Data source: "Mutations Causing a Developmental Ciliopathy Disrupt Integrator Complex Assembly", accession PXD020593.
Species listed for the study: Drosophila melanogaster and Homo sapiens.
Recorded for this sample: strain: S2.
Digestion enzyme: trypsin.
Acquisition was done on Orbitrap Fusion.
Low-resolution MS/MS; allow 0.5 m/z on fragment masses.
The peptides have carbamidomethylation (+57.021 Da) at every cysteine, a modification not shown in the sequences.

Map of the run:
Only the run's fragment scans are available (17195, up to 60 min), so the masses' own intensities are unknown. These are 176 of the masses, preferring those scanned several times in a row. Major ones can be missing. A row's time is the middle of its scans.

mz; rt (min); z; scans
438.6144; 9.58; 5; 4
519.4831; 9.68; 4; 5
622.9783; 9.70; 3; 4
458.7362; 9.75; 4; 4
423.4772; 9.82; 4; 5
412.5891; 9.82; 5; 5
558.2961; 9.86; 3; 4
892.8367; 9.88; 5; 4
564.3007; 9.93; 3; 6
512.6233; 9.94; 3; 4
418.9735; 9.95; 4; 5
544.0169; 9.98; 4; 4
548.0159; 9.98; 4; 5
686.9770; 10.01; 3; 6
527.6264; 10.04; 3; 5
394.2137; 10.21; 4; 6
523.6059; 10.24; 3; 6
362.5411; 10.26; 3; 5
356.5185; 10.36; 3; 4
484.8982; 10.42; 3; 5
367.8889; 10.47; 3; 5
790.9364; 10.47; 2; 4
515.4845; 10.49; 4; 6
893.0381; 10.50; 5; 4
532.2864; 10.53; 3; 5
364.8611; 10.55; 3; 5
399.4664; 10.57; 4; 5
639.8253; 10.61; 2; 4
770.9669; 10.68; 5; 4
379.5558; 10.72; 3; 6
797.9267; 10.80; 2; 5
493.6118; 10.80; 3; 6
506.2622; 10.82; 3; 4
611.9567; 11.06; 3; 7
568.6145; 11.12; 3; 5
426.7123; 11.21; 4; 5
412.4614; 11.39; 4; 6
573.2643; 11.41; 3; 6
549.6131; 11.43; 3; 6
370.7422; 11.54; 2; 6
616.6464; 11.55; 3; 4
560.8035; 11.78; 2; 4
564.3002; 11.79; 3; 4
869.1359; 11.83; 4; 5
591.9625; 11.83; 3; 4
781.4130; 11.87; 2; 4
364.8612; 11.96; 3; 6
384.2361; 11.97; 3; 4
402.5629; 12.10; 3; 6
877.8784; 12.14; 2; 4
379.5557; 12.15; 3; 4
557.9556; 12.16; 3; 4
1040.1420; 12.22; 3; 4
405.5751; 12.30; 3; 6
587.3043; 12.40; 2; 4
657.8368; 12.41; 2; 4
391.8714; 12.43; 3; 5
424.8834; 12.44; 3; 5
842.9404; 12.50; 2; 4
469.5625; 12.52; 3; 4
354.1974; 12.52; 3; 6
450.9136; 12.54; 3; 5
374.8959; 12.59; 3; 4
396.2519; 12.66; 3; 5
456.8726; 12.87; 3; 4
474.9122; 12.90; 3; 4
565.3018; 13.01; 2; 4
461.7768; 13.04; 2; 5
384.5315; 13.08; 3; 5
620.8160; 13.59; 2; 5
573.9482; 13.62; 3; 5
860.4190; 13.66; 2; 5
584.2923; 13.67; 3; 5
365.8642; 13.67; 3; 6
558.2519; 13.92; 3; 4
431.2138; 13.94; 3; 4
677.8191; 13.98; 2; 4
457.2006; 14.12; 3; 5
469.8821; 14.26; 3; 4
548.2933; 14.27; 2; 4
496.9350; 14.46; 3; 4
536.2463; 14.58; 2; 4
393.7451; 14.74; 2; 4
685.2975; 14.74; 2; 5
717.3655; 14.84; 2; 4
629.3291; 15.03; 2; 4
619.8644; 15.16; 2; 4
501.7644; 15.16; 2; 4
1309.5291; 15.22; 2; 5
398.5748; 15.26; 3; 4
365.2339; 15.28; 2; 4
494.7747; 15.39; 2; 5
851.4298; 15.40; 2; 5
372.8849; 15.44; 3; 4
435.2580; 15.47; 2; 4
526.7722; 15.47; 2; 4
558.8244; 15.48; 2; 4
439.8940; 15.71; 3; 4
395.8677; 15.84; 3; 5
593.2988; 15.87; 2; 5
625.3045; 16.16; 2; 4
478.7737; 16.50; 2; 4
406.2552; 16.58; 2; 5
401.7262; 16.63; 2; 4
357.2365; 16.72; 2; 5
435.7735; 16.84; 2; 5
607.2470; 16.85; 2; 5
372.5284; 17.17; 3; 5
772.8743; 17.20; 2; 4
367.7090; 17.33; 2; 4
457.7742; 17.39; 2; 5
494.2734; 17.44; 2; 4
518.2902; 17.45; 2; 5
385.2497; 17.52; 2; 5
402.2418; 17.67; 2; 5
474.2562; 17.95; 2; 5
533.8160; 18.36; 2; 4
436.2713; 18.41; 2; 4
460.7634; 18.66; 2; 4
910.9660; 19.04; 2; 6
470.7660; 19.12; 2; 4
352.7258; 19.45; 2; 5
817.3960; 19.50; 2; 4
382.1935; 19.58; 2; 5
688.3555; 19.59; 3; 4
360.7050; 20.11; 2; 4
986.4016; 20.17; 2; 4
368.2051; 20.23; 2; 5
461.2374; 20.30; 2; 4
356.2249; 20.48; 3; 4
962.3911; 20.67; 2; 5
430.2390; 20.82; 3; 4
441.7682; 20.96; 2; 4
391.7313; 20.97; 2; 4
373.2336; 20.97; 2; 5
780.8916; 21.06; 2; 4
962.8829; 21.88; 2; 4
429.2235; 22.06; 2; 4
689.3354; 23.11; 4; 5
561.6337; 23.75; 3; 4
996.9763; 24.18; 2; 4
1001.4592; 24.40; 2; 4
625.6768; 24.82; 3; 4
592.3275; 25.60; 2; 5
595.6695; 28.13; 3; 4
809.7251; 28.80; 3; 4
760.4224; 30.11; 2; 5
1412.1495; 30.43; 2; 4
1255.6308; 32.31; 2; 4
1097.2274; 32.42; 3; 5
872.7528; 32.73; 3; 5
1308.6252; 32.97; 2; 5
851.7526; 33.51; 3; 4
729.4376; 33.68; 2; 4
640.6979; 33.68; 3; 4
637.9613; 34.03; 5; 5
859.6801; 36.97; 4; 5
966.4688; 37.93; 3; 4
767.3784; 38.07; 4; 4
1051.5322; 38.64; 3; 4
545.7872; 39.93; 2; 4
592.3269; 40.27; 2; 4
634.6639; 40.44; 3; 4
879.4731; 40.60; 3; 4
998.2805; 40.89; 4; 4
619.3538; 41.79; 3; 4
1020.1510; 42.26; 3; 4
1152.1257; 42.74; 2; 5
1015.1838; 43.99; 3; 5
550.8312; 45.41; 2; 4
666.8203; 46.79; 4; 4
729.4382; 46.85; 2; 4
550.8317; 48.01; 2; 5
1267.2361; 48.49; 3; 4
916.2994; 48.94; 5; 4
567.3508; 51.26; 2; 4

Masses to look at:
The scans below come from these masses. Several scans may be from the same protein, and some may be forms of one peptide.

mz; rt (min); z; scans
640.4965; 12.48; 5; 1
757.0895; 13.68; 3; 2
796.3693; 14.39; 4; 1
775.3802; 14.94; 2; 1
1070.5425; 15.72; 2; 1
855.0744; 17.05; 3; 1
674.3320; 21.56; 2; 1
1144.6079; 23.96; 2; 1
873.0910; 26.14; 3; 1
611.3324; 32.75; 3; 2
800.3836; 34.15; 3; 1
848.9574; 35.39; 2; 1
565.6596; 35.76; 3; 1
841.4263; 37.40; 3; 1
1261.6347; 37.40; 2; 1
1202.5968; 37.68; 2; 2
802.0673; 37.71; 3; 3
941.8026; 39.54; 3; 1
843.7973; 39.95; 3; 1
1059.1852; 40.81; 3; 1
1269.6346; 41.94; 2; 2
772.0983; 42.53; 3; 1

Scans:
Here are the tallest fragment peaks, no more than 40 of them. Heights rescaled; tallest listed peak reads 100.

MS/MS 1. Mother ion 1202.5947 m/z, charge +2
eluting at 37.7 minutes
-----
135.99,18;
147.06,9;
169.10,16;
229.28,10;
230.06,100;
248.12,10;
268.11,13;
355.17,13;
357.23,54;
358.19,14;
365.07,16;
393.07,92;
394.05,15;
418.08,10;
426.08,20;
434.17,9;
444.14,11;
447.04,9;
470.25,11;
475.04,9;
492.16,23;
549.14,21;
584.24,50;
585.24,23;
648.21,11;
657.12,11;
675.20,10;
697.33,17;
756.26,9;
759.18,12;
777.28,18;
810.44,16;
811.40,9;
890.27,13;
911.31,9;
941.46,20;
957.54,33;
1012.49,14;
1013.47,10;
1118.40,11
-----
Candidate peptides: {"GSIDACAVNCACLAMLIGGLPLK": "confident"}
Protein: GM01970p (Rrp46, Q95TW1)
Fragment matches:
y1 147.06
a3 230.06
b4-H2O 355.17
y3 357.23
y3 M+1 358.19
b5-H2O 426.08
b5 444.14
y4 470.25
y6 584.24
y6 M+1 585.24
b7-H2O 657.12
b7 675.20
y7 697.33
b8-H2O 756.26
y8 810.44
y8 M+1 811.40
y9 941.46
y10 1012.49
y10 M+1 1013.47

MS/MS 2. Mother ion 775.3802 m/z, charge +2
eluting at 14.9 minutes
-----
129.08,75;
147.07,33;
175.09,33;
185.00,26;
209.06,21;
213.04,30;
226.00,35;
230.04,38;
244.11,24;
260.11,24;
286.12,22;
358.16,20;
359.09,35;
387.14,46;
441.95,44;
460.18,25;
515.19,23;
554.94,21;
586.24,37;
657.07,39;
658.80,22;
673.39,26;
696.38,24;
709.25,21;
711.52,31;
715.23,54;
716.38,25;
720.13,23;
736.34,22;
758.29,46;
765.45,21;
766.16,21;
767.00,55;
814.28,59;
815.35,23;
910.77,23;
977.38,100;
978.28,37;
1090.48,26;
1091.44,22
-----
Candidate peptides: {"NDETLYVEAKPDR": "confident"}
Protein: Actin-related protein 2/3 complex subunit 2 (Arpc2, Q9VIM5)
Fragment matches:
y1 175.09
b2-NH3 213.04
b2 230.04
y6++ 358.16
b3 359.09
y3 387.14
b4 460.18
y4 515.19
y5 586.24
y12-H2O++ 709.25
y6 715.23
y6 M+1 716.38
b6 736.34
precursor-H2O++ 766.16
y7 814.28
y7 M+1 815.35
y8 977.38
y8 M+1 978.28
y9 1090.48
y9 M+1 1091.44

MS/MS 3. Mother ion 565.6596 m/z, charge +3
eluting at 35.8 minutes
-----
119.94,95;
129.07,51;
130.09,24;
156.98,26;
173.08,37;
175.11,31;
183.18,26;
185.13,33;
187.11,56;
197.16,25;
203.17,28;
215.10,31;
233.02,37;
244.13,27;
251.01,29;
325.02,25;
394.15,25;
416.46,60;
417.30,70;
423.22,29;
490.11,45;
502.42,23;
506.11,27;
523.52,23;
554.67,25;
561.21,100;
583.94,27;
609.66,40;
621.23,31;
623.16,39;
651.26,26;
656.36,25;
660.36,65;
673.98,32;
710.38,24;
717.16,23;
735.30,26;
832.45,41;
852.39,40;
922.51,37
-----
Candidate peptides: {"LPIVNQAGELVAMIAR": "probable"}
Protein: Inosine-5'-monophosphate dehydrogenase (ras, Q07152)
Fragment matches:
y1-H2O 156.98
y1 175.11
a2 183.18
b4 423.22
y4 490.11
y5 561.21
y6 660.36
b9 922.51

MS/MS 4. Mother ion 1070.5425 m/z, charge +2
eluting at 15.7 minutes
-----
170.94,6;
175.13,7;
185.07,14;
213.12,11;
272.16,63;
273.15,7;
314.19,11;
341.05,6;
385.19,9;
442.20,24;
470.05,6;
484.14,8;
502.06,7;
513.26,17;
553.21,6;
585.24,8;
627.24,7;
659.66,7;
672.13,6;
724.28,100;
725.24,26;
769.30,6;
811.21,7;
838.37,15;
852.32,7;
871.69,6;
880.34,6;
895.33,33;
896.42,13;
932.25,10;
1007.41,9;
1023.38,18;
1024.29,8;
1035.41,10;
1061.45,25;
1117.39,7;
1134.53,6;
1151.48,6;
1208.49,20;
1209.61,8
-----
Candidate peptides: {"LVTSTTSGGQGQQGNPNAGLPR": "confident"}
Protein: Negative elongation factor A (Nelf-A, Q86NP2)
Fragment matches:
y1 175.13
a2 185.07
b2 213.12
y2 272.16
b3 314.19
y3 385.19
y4 442.20
b5-H2O 484.14
b5 502.06
y5 513.26
b6-H2O 585.24
y6 627.24
b7-H2O 672.13
y7 724.28
y7 M+1 725.24
y16++ 769.30
y8 838.37
y9 895.33
y9 M+1 896.42
b10 932.25
y10 1023.38
y10 M+1 1024.29
precursor-H2O++ 1061.45
b12 1117.39
y11-NH3 1134.53
y11 1151.48
y12 1208.49
y12 M+1 1209.61

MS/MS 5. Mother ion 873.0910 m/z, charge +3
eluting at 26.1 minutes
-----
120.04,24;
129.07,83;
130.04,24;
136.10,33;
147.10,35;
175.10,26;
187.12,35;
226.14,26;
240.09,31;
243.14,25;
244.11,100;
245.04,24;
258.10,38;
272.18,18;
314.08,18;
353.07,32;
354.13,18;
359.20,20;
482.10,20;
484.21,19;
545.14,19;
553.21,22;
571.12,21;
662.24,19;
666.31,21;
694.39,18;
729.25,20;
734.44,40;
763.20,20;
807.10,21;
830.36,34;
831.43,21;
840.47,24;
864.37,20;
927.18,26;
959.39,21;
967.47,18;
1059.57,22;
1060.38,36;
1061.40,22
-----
Candidate peptides: {"EQLEAIIKECDEVTEGEVSVDPK": "confident"}
Protein: Drosophila dodeca-satellite protein 1 (Dp1, Q9U982)
Fragment matches:
y1-H2O 129.07
y1 147.10
y2-H2O 226.14
b2-H2O 240.09
y2 244.11
b2 258.10
b3-H2O 353.07
y3 359.20
b4-H2O 482.10
y5 545.14
b5-H2O 553.21
b5 or y11-H2O++ 571.12
b6-H2O 666.31
y8 830.36
y8 M+1 831.43
y9 959.39
y17++ 967.47
y19++ 1059.57
y10 1060.38
y10 M+1 1061.40

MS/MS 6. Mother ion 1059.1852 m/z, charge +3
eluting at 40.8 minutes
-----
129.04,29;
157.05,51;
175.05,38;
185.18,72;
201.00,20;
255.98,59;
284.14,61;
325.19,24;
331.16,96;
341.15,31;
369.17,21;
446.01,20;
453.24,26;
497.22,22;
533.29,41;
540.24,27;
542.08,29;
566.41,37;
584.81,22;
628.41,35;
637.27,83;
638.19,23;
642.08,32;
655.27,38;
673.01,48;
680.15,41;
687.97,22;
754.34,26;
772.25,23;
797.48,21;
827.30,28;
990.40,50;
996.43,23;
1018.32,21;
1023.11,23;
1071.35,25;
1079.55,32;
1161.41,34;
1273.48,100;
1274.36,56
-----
Candidate peptides: {"AIALGASAVMMGSLLAGTSEAPGEYFFSDGVR": "confident"}
Protein: Inosine-5'-monophosphate dehydrogenase (ras, Q07152)
Fragment matches:
a2 or y1-H2O 157.05
y1 175.05
b2 or b4++ 185.18
b3 255.98
y3 331.16
a4 or y6++ 341.15
b4 369.17
y4 446.01
b6 497.22
y5 533.29
b8 655.27
y12++ 673.01
y6 680.15
b9 754.34
y7 827.30
y8 990.40
y21-H2O++ 1071.35
y11 1273.48
y11 M+1 1274.36

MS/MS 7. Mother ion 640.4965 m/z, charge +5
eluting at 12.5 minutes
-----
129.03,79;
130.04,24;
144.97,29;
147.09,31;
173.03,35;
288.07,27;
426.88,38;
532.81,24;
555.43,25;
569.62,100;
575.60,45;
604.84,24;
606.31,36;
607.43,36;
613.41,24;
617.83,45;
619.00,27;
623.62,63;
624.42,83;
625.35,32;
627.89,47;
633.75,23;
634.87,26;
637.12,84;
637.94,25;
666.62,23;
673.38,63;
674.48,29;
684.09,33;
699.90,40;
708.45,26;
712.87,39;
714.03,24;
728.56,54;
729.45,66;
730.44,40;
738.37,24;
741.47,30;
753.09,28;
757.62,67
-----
Candidate peptides: {"DGDDDEKHM[Oxidation]TEADQHLVHQEARPPGVGAK": "confident"}
Protein: EG:80H7.11 protein (mei-38, Q9XZT3)
Fragment matches:
y1-H2O 129.03
a2 144.97
y1 147.09
b2 173.03
b3 288.07
y9++ 426.88
y15+++ 532.81
y11++ 555.43
y16+++ 575.60
precursor-H2O^5 637.12
b13++ 738.37

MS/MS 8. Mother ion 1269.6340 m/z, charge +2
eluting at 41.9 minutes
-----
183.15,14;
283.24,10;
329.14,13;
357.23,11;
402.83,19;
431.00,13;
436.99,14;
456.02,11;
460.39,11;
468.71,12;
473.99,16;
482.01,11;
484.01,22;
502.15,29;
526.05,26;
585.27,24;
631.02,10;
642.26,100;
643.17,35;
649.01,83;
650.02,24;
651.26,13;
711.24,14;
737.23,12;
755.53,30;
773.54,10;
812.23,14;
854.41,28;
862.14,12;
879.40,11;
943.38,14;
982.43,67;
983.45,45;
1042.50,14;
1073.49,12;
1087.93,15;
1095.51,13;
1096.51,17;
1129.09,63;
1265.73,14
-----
Candidate peptides: {"CDGSVM[Oxidation]YSQGATGLIGAVLGPIEVK": "probable"}
Protein: GM01970p (Rrp46, Q95TW1)
Fragment matches:
y3-H2O 357.23
y5 585.27
y6 642.26
y6 M+1 643.17
y7 755.53
y17++ or b7-NH3 812.23
y8 854.41
y10 982.43
y10 M+1 983.45
y11 1095.51
y13 1265.73

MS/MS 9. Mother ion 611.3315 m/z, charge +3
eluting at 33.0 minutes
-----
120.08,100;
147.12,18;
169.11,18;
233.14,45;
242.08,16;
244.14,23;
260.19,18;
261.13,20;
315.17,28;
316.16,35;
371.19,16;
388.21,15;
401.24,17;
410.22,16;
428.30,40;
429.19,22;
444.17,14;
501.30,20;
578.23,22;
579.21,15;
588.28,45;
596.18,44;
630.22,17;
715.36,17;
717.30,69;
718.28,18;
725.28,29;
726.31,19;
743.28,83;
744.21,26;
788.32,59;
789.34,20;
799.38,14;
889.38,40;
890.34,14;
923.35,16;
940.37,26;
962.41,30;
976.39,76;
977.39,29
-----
Candidate peptides: {"QDALPAFISTAESLQIK": "confident"}
Protein: Modifier of mdg4 (mod(mdg4), Q86B87)
Fragment matches:
immonium F 120.08
y1 147.12
y2-H2O 242.08
b2 244.14
y2 260.19
b3 315.17
y3-NH3 371.19
y3 388.21
b4 or b8++ 428.30
y4 501.30
b6-H2O 578.23
y5 588.28
b6 596.18
y6 717.30
y6 M+1 718.28
b7-H2O 725.28
b7 743.28
b7 M+1 744.21
y7 788.32
y7 M+1 789.34
y8 889.38
y8 M+1 890.34
y9 976.39
y9 M+1 977.39

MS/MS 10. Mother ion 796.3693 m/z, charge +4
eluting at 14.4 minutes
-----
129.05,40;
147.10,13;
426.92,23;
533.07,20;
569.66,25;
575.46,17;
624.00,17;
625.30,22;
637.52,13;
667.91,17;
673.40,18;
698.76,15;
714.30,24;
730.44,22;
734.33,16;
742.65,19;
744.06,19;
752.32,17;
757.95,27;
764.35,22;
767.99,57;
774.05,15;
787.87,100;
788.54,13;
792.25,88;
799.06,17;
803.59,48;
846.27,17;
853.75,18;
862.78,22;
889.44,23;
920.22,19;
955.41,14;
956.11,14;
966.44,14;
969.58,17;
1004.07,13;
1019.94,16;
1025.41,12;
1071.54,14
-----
Candidate peptides: {"DGDDDEKHMTEADQHLVHQEARPPGVGAK": "confident"}
Protein: EG:80H7.11 protein (mei-38, Q9XZT3)
Fragment matches:
y1-H2O 129.05
y1 147.10
y9++ 426.92
y12++ 624.00
y7 625.30
b11++ or y18+++ 637.52
y20+++ 714.30
y21+++ 757.95
y8-NH3 764.35
precursor-H2O++++ 792.25
y22+++ 803.59
y23+++ 846.27
y16++ or b15++ 862.78
y24+++ 889.44
y17++ 920.22
y18++ 955.41
y19++ 1019.94
b9-H2O 1025.41

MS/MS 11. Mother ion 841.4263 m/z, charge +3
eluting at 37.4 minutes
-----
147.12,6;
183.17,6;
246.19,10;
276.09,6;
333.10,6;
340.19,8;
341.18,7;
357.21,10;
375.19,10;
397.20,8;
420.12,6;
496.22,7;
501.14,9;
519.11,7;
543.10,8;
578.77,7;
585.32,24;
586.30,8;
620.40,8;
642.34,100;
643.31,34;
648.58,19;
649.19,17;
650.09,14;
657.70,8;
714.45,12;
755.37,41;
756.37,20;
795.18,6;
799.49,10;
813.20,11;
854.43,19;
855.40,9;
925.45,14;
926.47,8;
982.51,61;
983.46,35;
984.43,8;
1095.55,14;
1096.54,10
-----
Compared with scan 8, the neutral mass is about 16.00 Da lighter. The peaks in common include scan 8's y5, y6, y7, y8, y10 and y11.
Candidate peptides: {"CDGSVMYSQGATGLIGAVLGPIEVK": "confident"}
Protein: GM01970p (Rrp46, Q95TW1)
Fragment matches:
y1 147.12
y2 246.19
b2 276.09
b3 333.10
y3-H2O 357.21
y3 375.19
b4 420.12
b5-H2O 501.14
b5 519.11
b10++ 543.10
b11++ 578.77
y5 585.32
y5 M+1 586.30
b12-H2O++ 620.40
y6 642.34
y6 M+1 643.31
b13-H2O++ 648.58
b13++ 657.70
b14++ 714.45
y7 755.37
y7 M+1 756.37
b7-H2O 795.18
b16++ 799.49
b7 813.20
y8 854.43
y9 925.45
y9 M+1 926.47
y10 982.51
y10 M+1 983.46
y11 1095.55
y11 M+1 1096.54

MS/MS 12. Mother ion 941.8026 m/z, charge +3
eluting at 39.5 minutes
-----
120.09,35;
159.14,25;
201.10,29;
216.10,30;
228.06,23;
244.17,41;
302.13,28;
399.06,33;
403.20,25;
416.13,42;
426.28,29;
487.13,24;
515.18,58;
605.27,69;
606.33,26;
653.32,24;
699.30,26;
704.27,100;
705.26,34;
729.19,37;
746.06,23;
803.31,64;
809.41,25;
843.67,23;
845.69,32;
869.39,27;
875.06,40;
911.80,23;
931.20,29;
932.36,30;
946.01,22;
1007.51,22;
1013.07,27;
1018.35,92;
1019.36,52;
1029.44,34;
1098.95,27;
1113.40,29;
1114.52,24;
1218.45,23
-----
Candidate peptides: {"TNEAVDTLTDSILTMSLSQVVDSNAAK": "probable"}
Protein: Nuclear pore complex protein Nup214 (Nup214, Q9W1X4)
Fragment matches:
y2-NH3 201.10
b2 216.10
b4-NH3 399.06
y4 403.20
b4 416.13
a5 487.13
b5 515.18
y6 605.27
y6 M+1 606.33
y7 704.27
y7 M+1 705.26
y8 803.31
y10 1018.35
y10 M+1 1019.36
y12 1218.45

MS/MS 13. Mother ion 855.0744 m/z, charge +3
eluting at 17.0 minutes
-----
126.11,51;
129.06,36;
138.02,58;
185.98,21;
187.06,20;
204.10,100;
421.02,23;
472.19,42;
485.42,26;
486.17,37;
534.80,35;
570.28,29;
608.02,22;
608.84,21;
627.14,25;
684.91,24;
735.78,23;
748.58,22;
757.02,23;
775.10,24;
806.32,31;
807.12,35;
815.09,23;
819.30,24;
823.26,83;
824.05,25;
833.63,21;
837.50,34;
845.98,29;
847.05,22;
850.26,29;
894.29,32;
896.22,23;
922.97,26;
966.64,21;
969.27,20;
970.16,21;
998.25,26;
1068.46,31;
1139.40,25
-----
Candidate peptides: {"REEAPGGGSQVALDGSSASACSSLAAK": "probable"}
Protein: Activated Cdc42 kinase-like (Ack-like, Q9I7F7)
Fragment matches:
a1 or y1-H2O 129.06
b9++ 421.02
y5-NH3 472.19
b10++ 485.42
b4 486.17
b11++ 534.80
b12++ or y12++ 570.28
b13++ 627.14
y16++ 748.58
y8 807.12
b9-H2O 823.26
y9 894.29
b10 969.27
b11 1068.46
y12 or b12 1139.40

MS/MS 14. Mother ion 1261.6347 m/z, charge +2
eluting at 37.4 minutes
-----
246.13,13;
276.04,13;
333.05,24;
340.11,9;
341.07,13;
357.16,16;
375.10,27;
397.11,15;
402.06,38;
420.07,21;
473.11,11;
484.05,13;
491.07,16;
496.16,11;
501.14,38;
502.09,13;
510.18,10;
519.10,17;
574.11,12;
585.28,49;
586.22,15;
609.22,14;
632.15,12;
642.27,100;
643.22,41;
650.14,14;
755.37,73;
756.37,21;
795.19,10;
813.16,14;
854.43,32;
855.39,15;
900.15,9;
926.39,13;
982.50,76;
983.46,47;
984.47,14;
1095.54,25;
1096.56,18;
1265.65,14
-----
Same neutral mass as scan 11, at another charge and at about the same time. Recurring here: that scan's y2, y3, y5, y6, y7, y8, y10 and y11.
Candidate peptides: {"CDGSVMYSQGATGLIGAVLGPIEVK": "confident"}
Protein: GM01970p (Rrp46, Q95TW1)
Fragment matches:
y2 246.13
b2 276.04
b3 333.05
y3-H2O 357.16
y3 375.10
b4-H2O 402.06
b4 420.07
a5 491.07
b5-H2O 501.14
b5-H2O M+1 502.09
b5 519.10
y5 585.28
y5 M+1 586.22
b6-H2O 632.15
y6 642.27
y6 M+1 643.22
b6 650.14
y7 755.37
y7 M+1 756.37
b7-H2O 795.19
b7 813.16
y8 854.43
y8 M+1 855.39
b8 900.15
y10 982.50
y10 M+1 983.46
y11 1095.54
y11 M+1 1096.56
y13 1265.65

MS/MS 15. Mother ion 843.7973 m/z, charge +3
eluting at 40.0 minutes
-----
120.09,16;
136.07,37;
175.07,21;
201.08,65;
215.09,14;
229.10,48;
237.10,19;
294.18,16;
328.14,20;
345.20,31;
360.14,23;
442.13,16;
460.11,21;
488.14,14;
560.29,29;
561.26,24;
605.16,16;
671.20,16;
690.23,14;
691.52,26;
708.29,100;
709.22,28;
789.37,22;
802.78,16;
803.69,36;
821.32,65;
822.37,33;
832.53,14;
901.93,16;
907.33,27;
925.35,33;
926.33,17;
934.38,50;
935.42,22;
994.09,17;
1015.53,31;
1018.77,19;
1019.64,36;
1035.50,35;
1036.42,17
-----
Candidate peptides: {"VHPLVDYTPPVYITLLFTDLGR": "confident"}
Protein: Translation initiation factor eIF2B subunit alpha (eIF2Balpha, Q9VAD4)
Fragment matches:
immonium F 120.09
immonium Y 136.07
y1 175.07
y2-NH3 or b4-H2O++ 215.09
b2 237.10
y3-NH3 328.14
y3 345.20
y4-H2O 442.13
y4 460.11
b10++ 560.29
y6-H2O 690.23
b12++ 691.52
y6 708.29
y6 M+1 709.22
b14-H2O++ 789.37
y14++ 802.78
y7 821.32
y7 M+1 822.37
b8-H2O 907.33
b8 925.35
b8 M+1 926.33
y8 934.38
y8 M+1 935.42
y9 1035.50
y9 M+1 1036.42

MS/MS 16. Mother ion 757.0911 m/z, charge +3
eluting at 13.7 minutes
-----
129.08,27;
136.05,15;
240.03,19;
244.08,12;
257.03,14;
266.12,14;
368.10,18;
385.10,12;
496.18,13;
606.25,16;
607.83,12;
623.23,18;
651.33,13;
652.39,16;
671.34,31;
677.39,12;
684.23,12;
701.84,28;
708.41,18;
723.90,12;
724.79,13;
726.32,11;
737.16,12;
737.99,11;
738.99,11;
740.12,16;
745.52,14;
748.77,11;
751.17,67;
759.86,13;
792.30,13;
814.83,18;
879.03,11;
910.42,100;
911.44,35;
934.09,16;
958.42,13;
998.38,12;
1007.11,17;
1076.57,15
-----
Candidate peptides: {"QQQQQILVQHKPAPTLQQR": "probable"}
Protein: Negative elongation factor A (Nelf-A, Q86NP2)
Fragment matches:
b2-NH3 240.03
b2 257.03
b3-NH3 368.10
b3 385.10
b4-NH3 496.18
b5-H2O or y16-H2O+++ 623.23
y11++ 652.39
b11-H2O++ 671.34
y12++ 701.84
precursor-H2O+++ 751.17
y14++ 814.83
y15++ 879.03
y8 910.42
y8 M+1 911.44
y16-H2O++ 934.09
y17++ 1007.11
b9-H2O 1076.57

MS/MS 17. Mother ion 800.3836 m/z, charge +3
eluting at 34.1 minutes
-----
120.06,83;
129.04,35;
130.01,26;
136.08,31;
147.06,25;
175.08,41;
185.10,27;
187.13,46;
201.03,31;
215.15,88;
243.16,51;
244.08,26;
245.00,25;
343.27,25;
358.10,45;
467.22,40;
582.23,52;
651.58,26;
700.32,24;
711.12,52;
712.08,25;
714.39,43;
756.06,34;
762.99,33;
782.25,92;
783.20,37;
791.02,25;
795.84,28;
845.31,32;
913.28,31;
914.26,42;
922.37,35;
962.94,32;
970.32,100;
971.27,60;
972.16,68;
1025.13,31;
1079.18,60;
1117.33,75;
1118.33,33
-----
Candidate peptides: {"IEDVENVKELLFGMAEDYER": "confident"}
Protein: Drosophila dodeca-satellite protein 1 (Dp1, Q9U982)
Fragment matches:
immonium F 120.06
immonium Y 136.08
y1 175.08
a2 215.15
b2 243.16
b3 358.10
y3 467.22
y4 582.23
b6 700.32
y5 711.12
y5 M+1 712.08
y19+++ 762.99
y6 782.25
y6 M+1 783.20
b15++ 845.31
y7 913.28
y8 970.32
y8 M+1 971.27
y16++ 972.16
y18++ 1079.18
y9 1117.33
y9 M+1 1118.33

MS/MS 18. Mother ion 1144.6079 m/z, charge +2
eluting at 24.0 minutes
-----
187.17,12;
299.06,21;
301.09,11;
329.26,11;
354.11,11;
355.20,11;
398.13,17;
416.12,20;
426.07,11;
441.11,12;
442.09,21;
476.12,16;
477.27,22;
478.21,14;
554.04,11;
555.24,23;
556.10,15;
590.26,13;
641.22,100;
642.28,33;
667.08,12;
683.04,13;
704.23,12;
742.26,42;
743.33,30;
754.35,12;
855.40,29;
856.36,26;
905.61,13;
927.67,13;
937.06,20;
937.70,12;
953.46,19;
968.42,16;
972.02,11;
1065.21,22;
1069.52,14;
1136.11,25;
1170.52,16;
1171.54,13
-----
Candidate peptides: {"ATGVSPSTSAGTTTTLLTPQQLR": "probable"}
Protein: Negative elongation factor A (Nelf-A, Q86NP2)
Fragment matches:
a4 301.09
y3-H2O or b5-H2O 398.13
b5 or y3 416.12
y5 641.22
y5 M+1 642.28
y6 742.26
y7 855.40
y18++ 937.06
y8 968.42
y9 1069.52
y10 1170.52
y10 M+1 1171.54

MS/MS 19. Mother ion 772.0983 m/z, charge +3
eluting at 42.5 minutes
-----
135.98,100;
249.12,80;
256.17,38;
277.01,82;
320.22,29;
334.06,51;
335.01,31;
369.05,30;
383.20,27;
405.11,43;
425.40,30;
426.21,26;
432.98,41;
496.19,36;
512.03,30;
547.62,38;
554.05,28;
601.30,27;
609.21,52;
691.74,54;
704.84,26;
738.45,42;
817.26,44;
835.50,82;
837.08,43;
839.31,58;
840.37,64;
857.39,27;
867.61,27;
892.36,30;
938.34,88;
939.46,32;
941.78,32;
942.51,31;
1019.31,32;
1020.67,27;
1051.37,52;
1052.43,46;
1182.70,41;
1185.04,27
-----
Candidate peptides: {"LYGVVLATDSLMLVTELAHLR": "confident"}
Protein: Activated Cdc42 kinase-like (Ack-like, Q9I7F7)
Fragment matches:
immonium Y 135.98
a2 249.12
b2 277.01
b3 334.06
y3 425.40
b4 432.98
y4 496.19
y5 609.21
y12++ 691.74
b14++ or y6 738.45
b8 817.26
y15++ 835.50
y7 839.31
y16++ 892.36
y8 938.34
y8 M+1 939.46
y17++ 941.78
b10 or y19++ 1019.31
y9 1051.37
y10 1182.70

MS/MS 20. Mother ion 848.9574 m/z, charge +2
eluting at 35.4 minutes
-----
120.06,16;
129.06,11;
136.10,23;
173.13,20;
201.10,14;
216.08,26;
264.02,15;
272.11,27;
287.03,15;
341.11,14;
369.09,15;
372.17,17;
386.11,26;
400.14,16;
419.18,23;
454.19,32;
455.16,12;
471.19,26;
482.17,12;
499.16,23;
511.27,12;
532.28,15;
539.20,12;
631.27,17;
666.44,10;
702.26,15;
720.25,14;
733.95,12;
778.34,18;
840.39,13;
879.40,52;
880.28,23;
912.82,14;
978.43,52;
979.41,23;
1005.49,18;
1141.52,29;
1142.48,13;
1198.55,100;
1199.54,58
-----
Candidate peptides: {"VGDNIGYVTFVLFPR": "confident"}
Protein: Actin-related protein 2/3 complex subunit 2 (Arpc2, Q9VIM5)
Fragment matches:
immonium F 120.06
a2 129.06
immonium Y 136.10
y2 or b3 272.11
b4-NH3 369.09
b4 386.11
y3 419.18
a5 471.19
b5-NH3 482.17
b5 499.16
y4 532.28
b6-NH3 539.20
y5 631.27
b7-NH3 702.26
y6 778.34
y7 879.40
y7 M+1 880.28
y8 978.43
y8 M+1 979.41
y9 1141.52
y9 M+1 1142.48
y10 1198.55
y10 M+1 1199.54

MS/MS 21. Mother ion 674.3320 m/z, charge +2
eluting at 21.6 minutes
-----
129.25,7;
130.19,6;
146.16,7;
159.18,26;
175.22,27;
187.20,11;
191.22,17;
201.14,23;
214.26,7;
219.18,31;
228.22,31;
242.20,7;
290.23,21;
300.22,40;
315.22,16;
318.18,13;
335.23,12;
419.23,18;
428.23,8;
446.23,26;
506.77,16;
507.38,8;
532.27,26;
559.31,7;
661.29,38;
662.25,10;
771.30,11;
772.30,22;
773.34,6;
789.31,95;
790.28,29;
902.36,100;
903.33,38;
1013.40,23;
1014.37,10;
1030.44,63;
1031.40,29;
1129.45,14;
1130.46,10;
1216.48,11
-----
Candidate peptides: {"MSVQIQELEDR": "confident"}
Protein: GM01970p (Rrp46, Q95TW1)
Fragment matches:
y1 175.22
a2 191.22
b2-H2O 201.14
b2 219.18
y2 or a3 290.23
b3-H2O 300.22
b3 318.18
y3 419.23
b4-H2O 428.23
b4 446.23
y8-H2O++ 506.77
y4 532.27
b5 559.31
y5 661.29
y5 M+1 662.25
y6-H2O 771.30
y6-NH3 772.30
y6-NH3 M+1 773.34
y6 789.31
y6 M+1 790.28
y7 902.36
y7 M+1 903.33
y8-NH3 1013.40
y8-NH3 M+1 1014.37
y8 1030.44
y8 M+1 1031.40
y9 1129.45
y9 M+1 1130.46
y10 1216.48

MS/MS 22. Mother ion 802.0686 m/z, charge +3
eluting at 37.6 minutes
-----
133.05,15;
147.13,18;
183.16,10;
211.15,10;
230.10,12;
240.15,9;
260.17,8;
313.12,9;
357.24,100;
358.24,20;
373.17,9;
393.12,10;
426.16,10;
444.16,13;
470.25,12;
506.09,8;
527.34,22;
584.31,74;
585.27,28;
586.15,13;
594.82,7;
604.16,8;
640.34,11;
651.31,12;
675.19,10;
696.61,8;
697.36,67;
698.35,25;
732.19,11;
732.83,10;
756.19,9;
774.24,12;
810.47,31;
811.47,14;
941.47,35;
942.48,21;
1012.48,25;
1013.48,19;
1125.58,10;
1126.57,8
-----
The same neutral mass as scan 1, in a different charge state and at about the same time. Shared peaks include that scan's y1, y3, y4, y6, y7, y8, y9 and y10.
Candidate peptides: {"GSIDACAVNCACLAMLIGGLPLK": "confident"}
Protein: GM01970p (Rrp46, Q95TW1)
Fragment matches:
y1 147.13
a3 230.10
b3-H2O 240.15
y2 260.17
y3 357.24
y3 M+1 358.24
b4 373.17
b5-H2O 426.16
b5 444.16
y4 470.25
y5 527.34
y6 584.31
y6 M+1 585.27
b6 604.16
b12++ 640.34
b7 675.19
b13++ 696.61
y7 697.36
y7 M+1 698.35
b14++ 732.19
b8-H2O 756.19
b8 774.24
y8 810.47
y8 M+1 811.47
y9 941.47
y9 M+1 942.48
y10 1012.48
y10 M+1 1013.48
y11 1125.58
y11 M+1 1126.57

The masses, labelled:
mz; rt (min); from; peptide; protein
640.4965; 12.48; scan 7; DGDDDEKHM[Oxidation]TEADQHLVHQEARPPGVGAK; mei-38
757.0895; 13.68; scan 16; QQQQQILVQHKPAPTLQQR; Nelf-A
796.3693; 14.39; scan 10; DGDDDEKHMTEADQHLVHQEARPPGVGAK; mei-38
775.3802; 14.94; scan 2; NDETLYVEAKPDR; Arpc2
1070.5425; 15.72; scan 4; LVTSTTSGGQGQQGNPNAGLPR; Nelf-A
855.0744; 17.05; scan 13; REEAPGGGSQVALDGSSASACSSLAAK; Ack-like
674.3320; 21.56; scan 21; MSVQIQELEDR; Rrp46
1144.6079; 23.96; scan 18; ATGVSPSTSAGTTTTLLTPQQLR; Nelf-A
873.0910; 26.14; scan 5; EQLEAIIKECDEVTEGEVSVDPK; Dp1
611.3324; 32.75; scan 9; QDALPAFISTAESLQIK; mod(mdg4)
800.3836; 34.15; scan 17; IEDVENVKELLFGMAEDYER; Dp1
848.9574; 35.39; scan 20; VGDNIGYVTFVLFPR; Arpc2
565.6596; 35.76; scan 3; LPIVNQAGELVAMIAR; ras
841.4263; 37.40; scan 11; CDGSVMYSQGATGLIGAVLGPIEVK; Rrp46
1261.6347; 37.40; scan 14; CDGSVMYSQGATGLIGAVLGPIEVK; Rrp46
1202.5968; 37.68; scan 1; GSIDACAVNCACLAMLIGGLPLK; Rrp46
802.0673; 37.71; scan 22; GSIDACAVNCACLAMLIGGLPLK; Rrp46
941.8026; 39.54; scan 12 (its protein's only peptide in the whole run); TNEAVDTLTDSILTMSLSQVVDSNAAK; Nup214 (rests on one peptide)
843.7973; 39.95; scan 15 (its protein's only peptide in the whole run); VHPLVDYTPPVYITLLFTDLGR; eIF2Balpha (rests on one peptide)
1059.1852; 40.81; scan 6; AIALGASAVMMGSLLAGTSEAPGEYFFSDGVR; ras
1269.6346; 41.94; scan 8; CDGSVM[Oxidation]YSQGATGLIGAVLGPIEVK; Rrp46
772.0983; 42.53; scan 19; LYGVVLATDSLMLVTELAHLR; Ack-like

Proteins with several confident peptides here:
- Scans 1, 8, 11, 14, 21 and 22: 3 peptides of GM01970p (Rrp46, Q95TW1). These scans cover residues 27-51 and 102-135 of its 233 residues.
- Scans 2 and 20: 2 peptides of Actin-related protein 2/3 complex subunit 2 (Arpc2, Q9VIM5). These scans cover residues 148-160 and 216-230 of its 301 residues.
- Scans 3 and 6: 2 peptides of Inosine-5'-monophosphate dehydrogenase (ras, Q07152). These scans cover residues 228-243 and 395-426 of its 537 residues.
- Scans 4, 16 and 18: 3 peptides of Negative elongation factor A (Nelf-A, Q86NP2). These scans cover residues 525-547 and 1080-1120 of its 1251 residues.
- Scans 5 and 17: 2 peptides of Drosophila dodeca-satellite protein 1 (Dp1, Q9U982). These scans cover residues 803-825 and 1198-1217 of its 1301 residues.
- Scans 13 and 19: 2 peptides of Activated Cdc42 kinase-like (Ack-like, Q9I7F7). These scans cover residues 86-112 and 196-216 of its 1337 residues.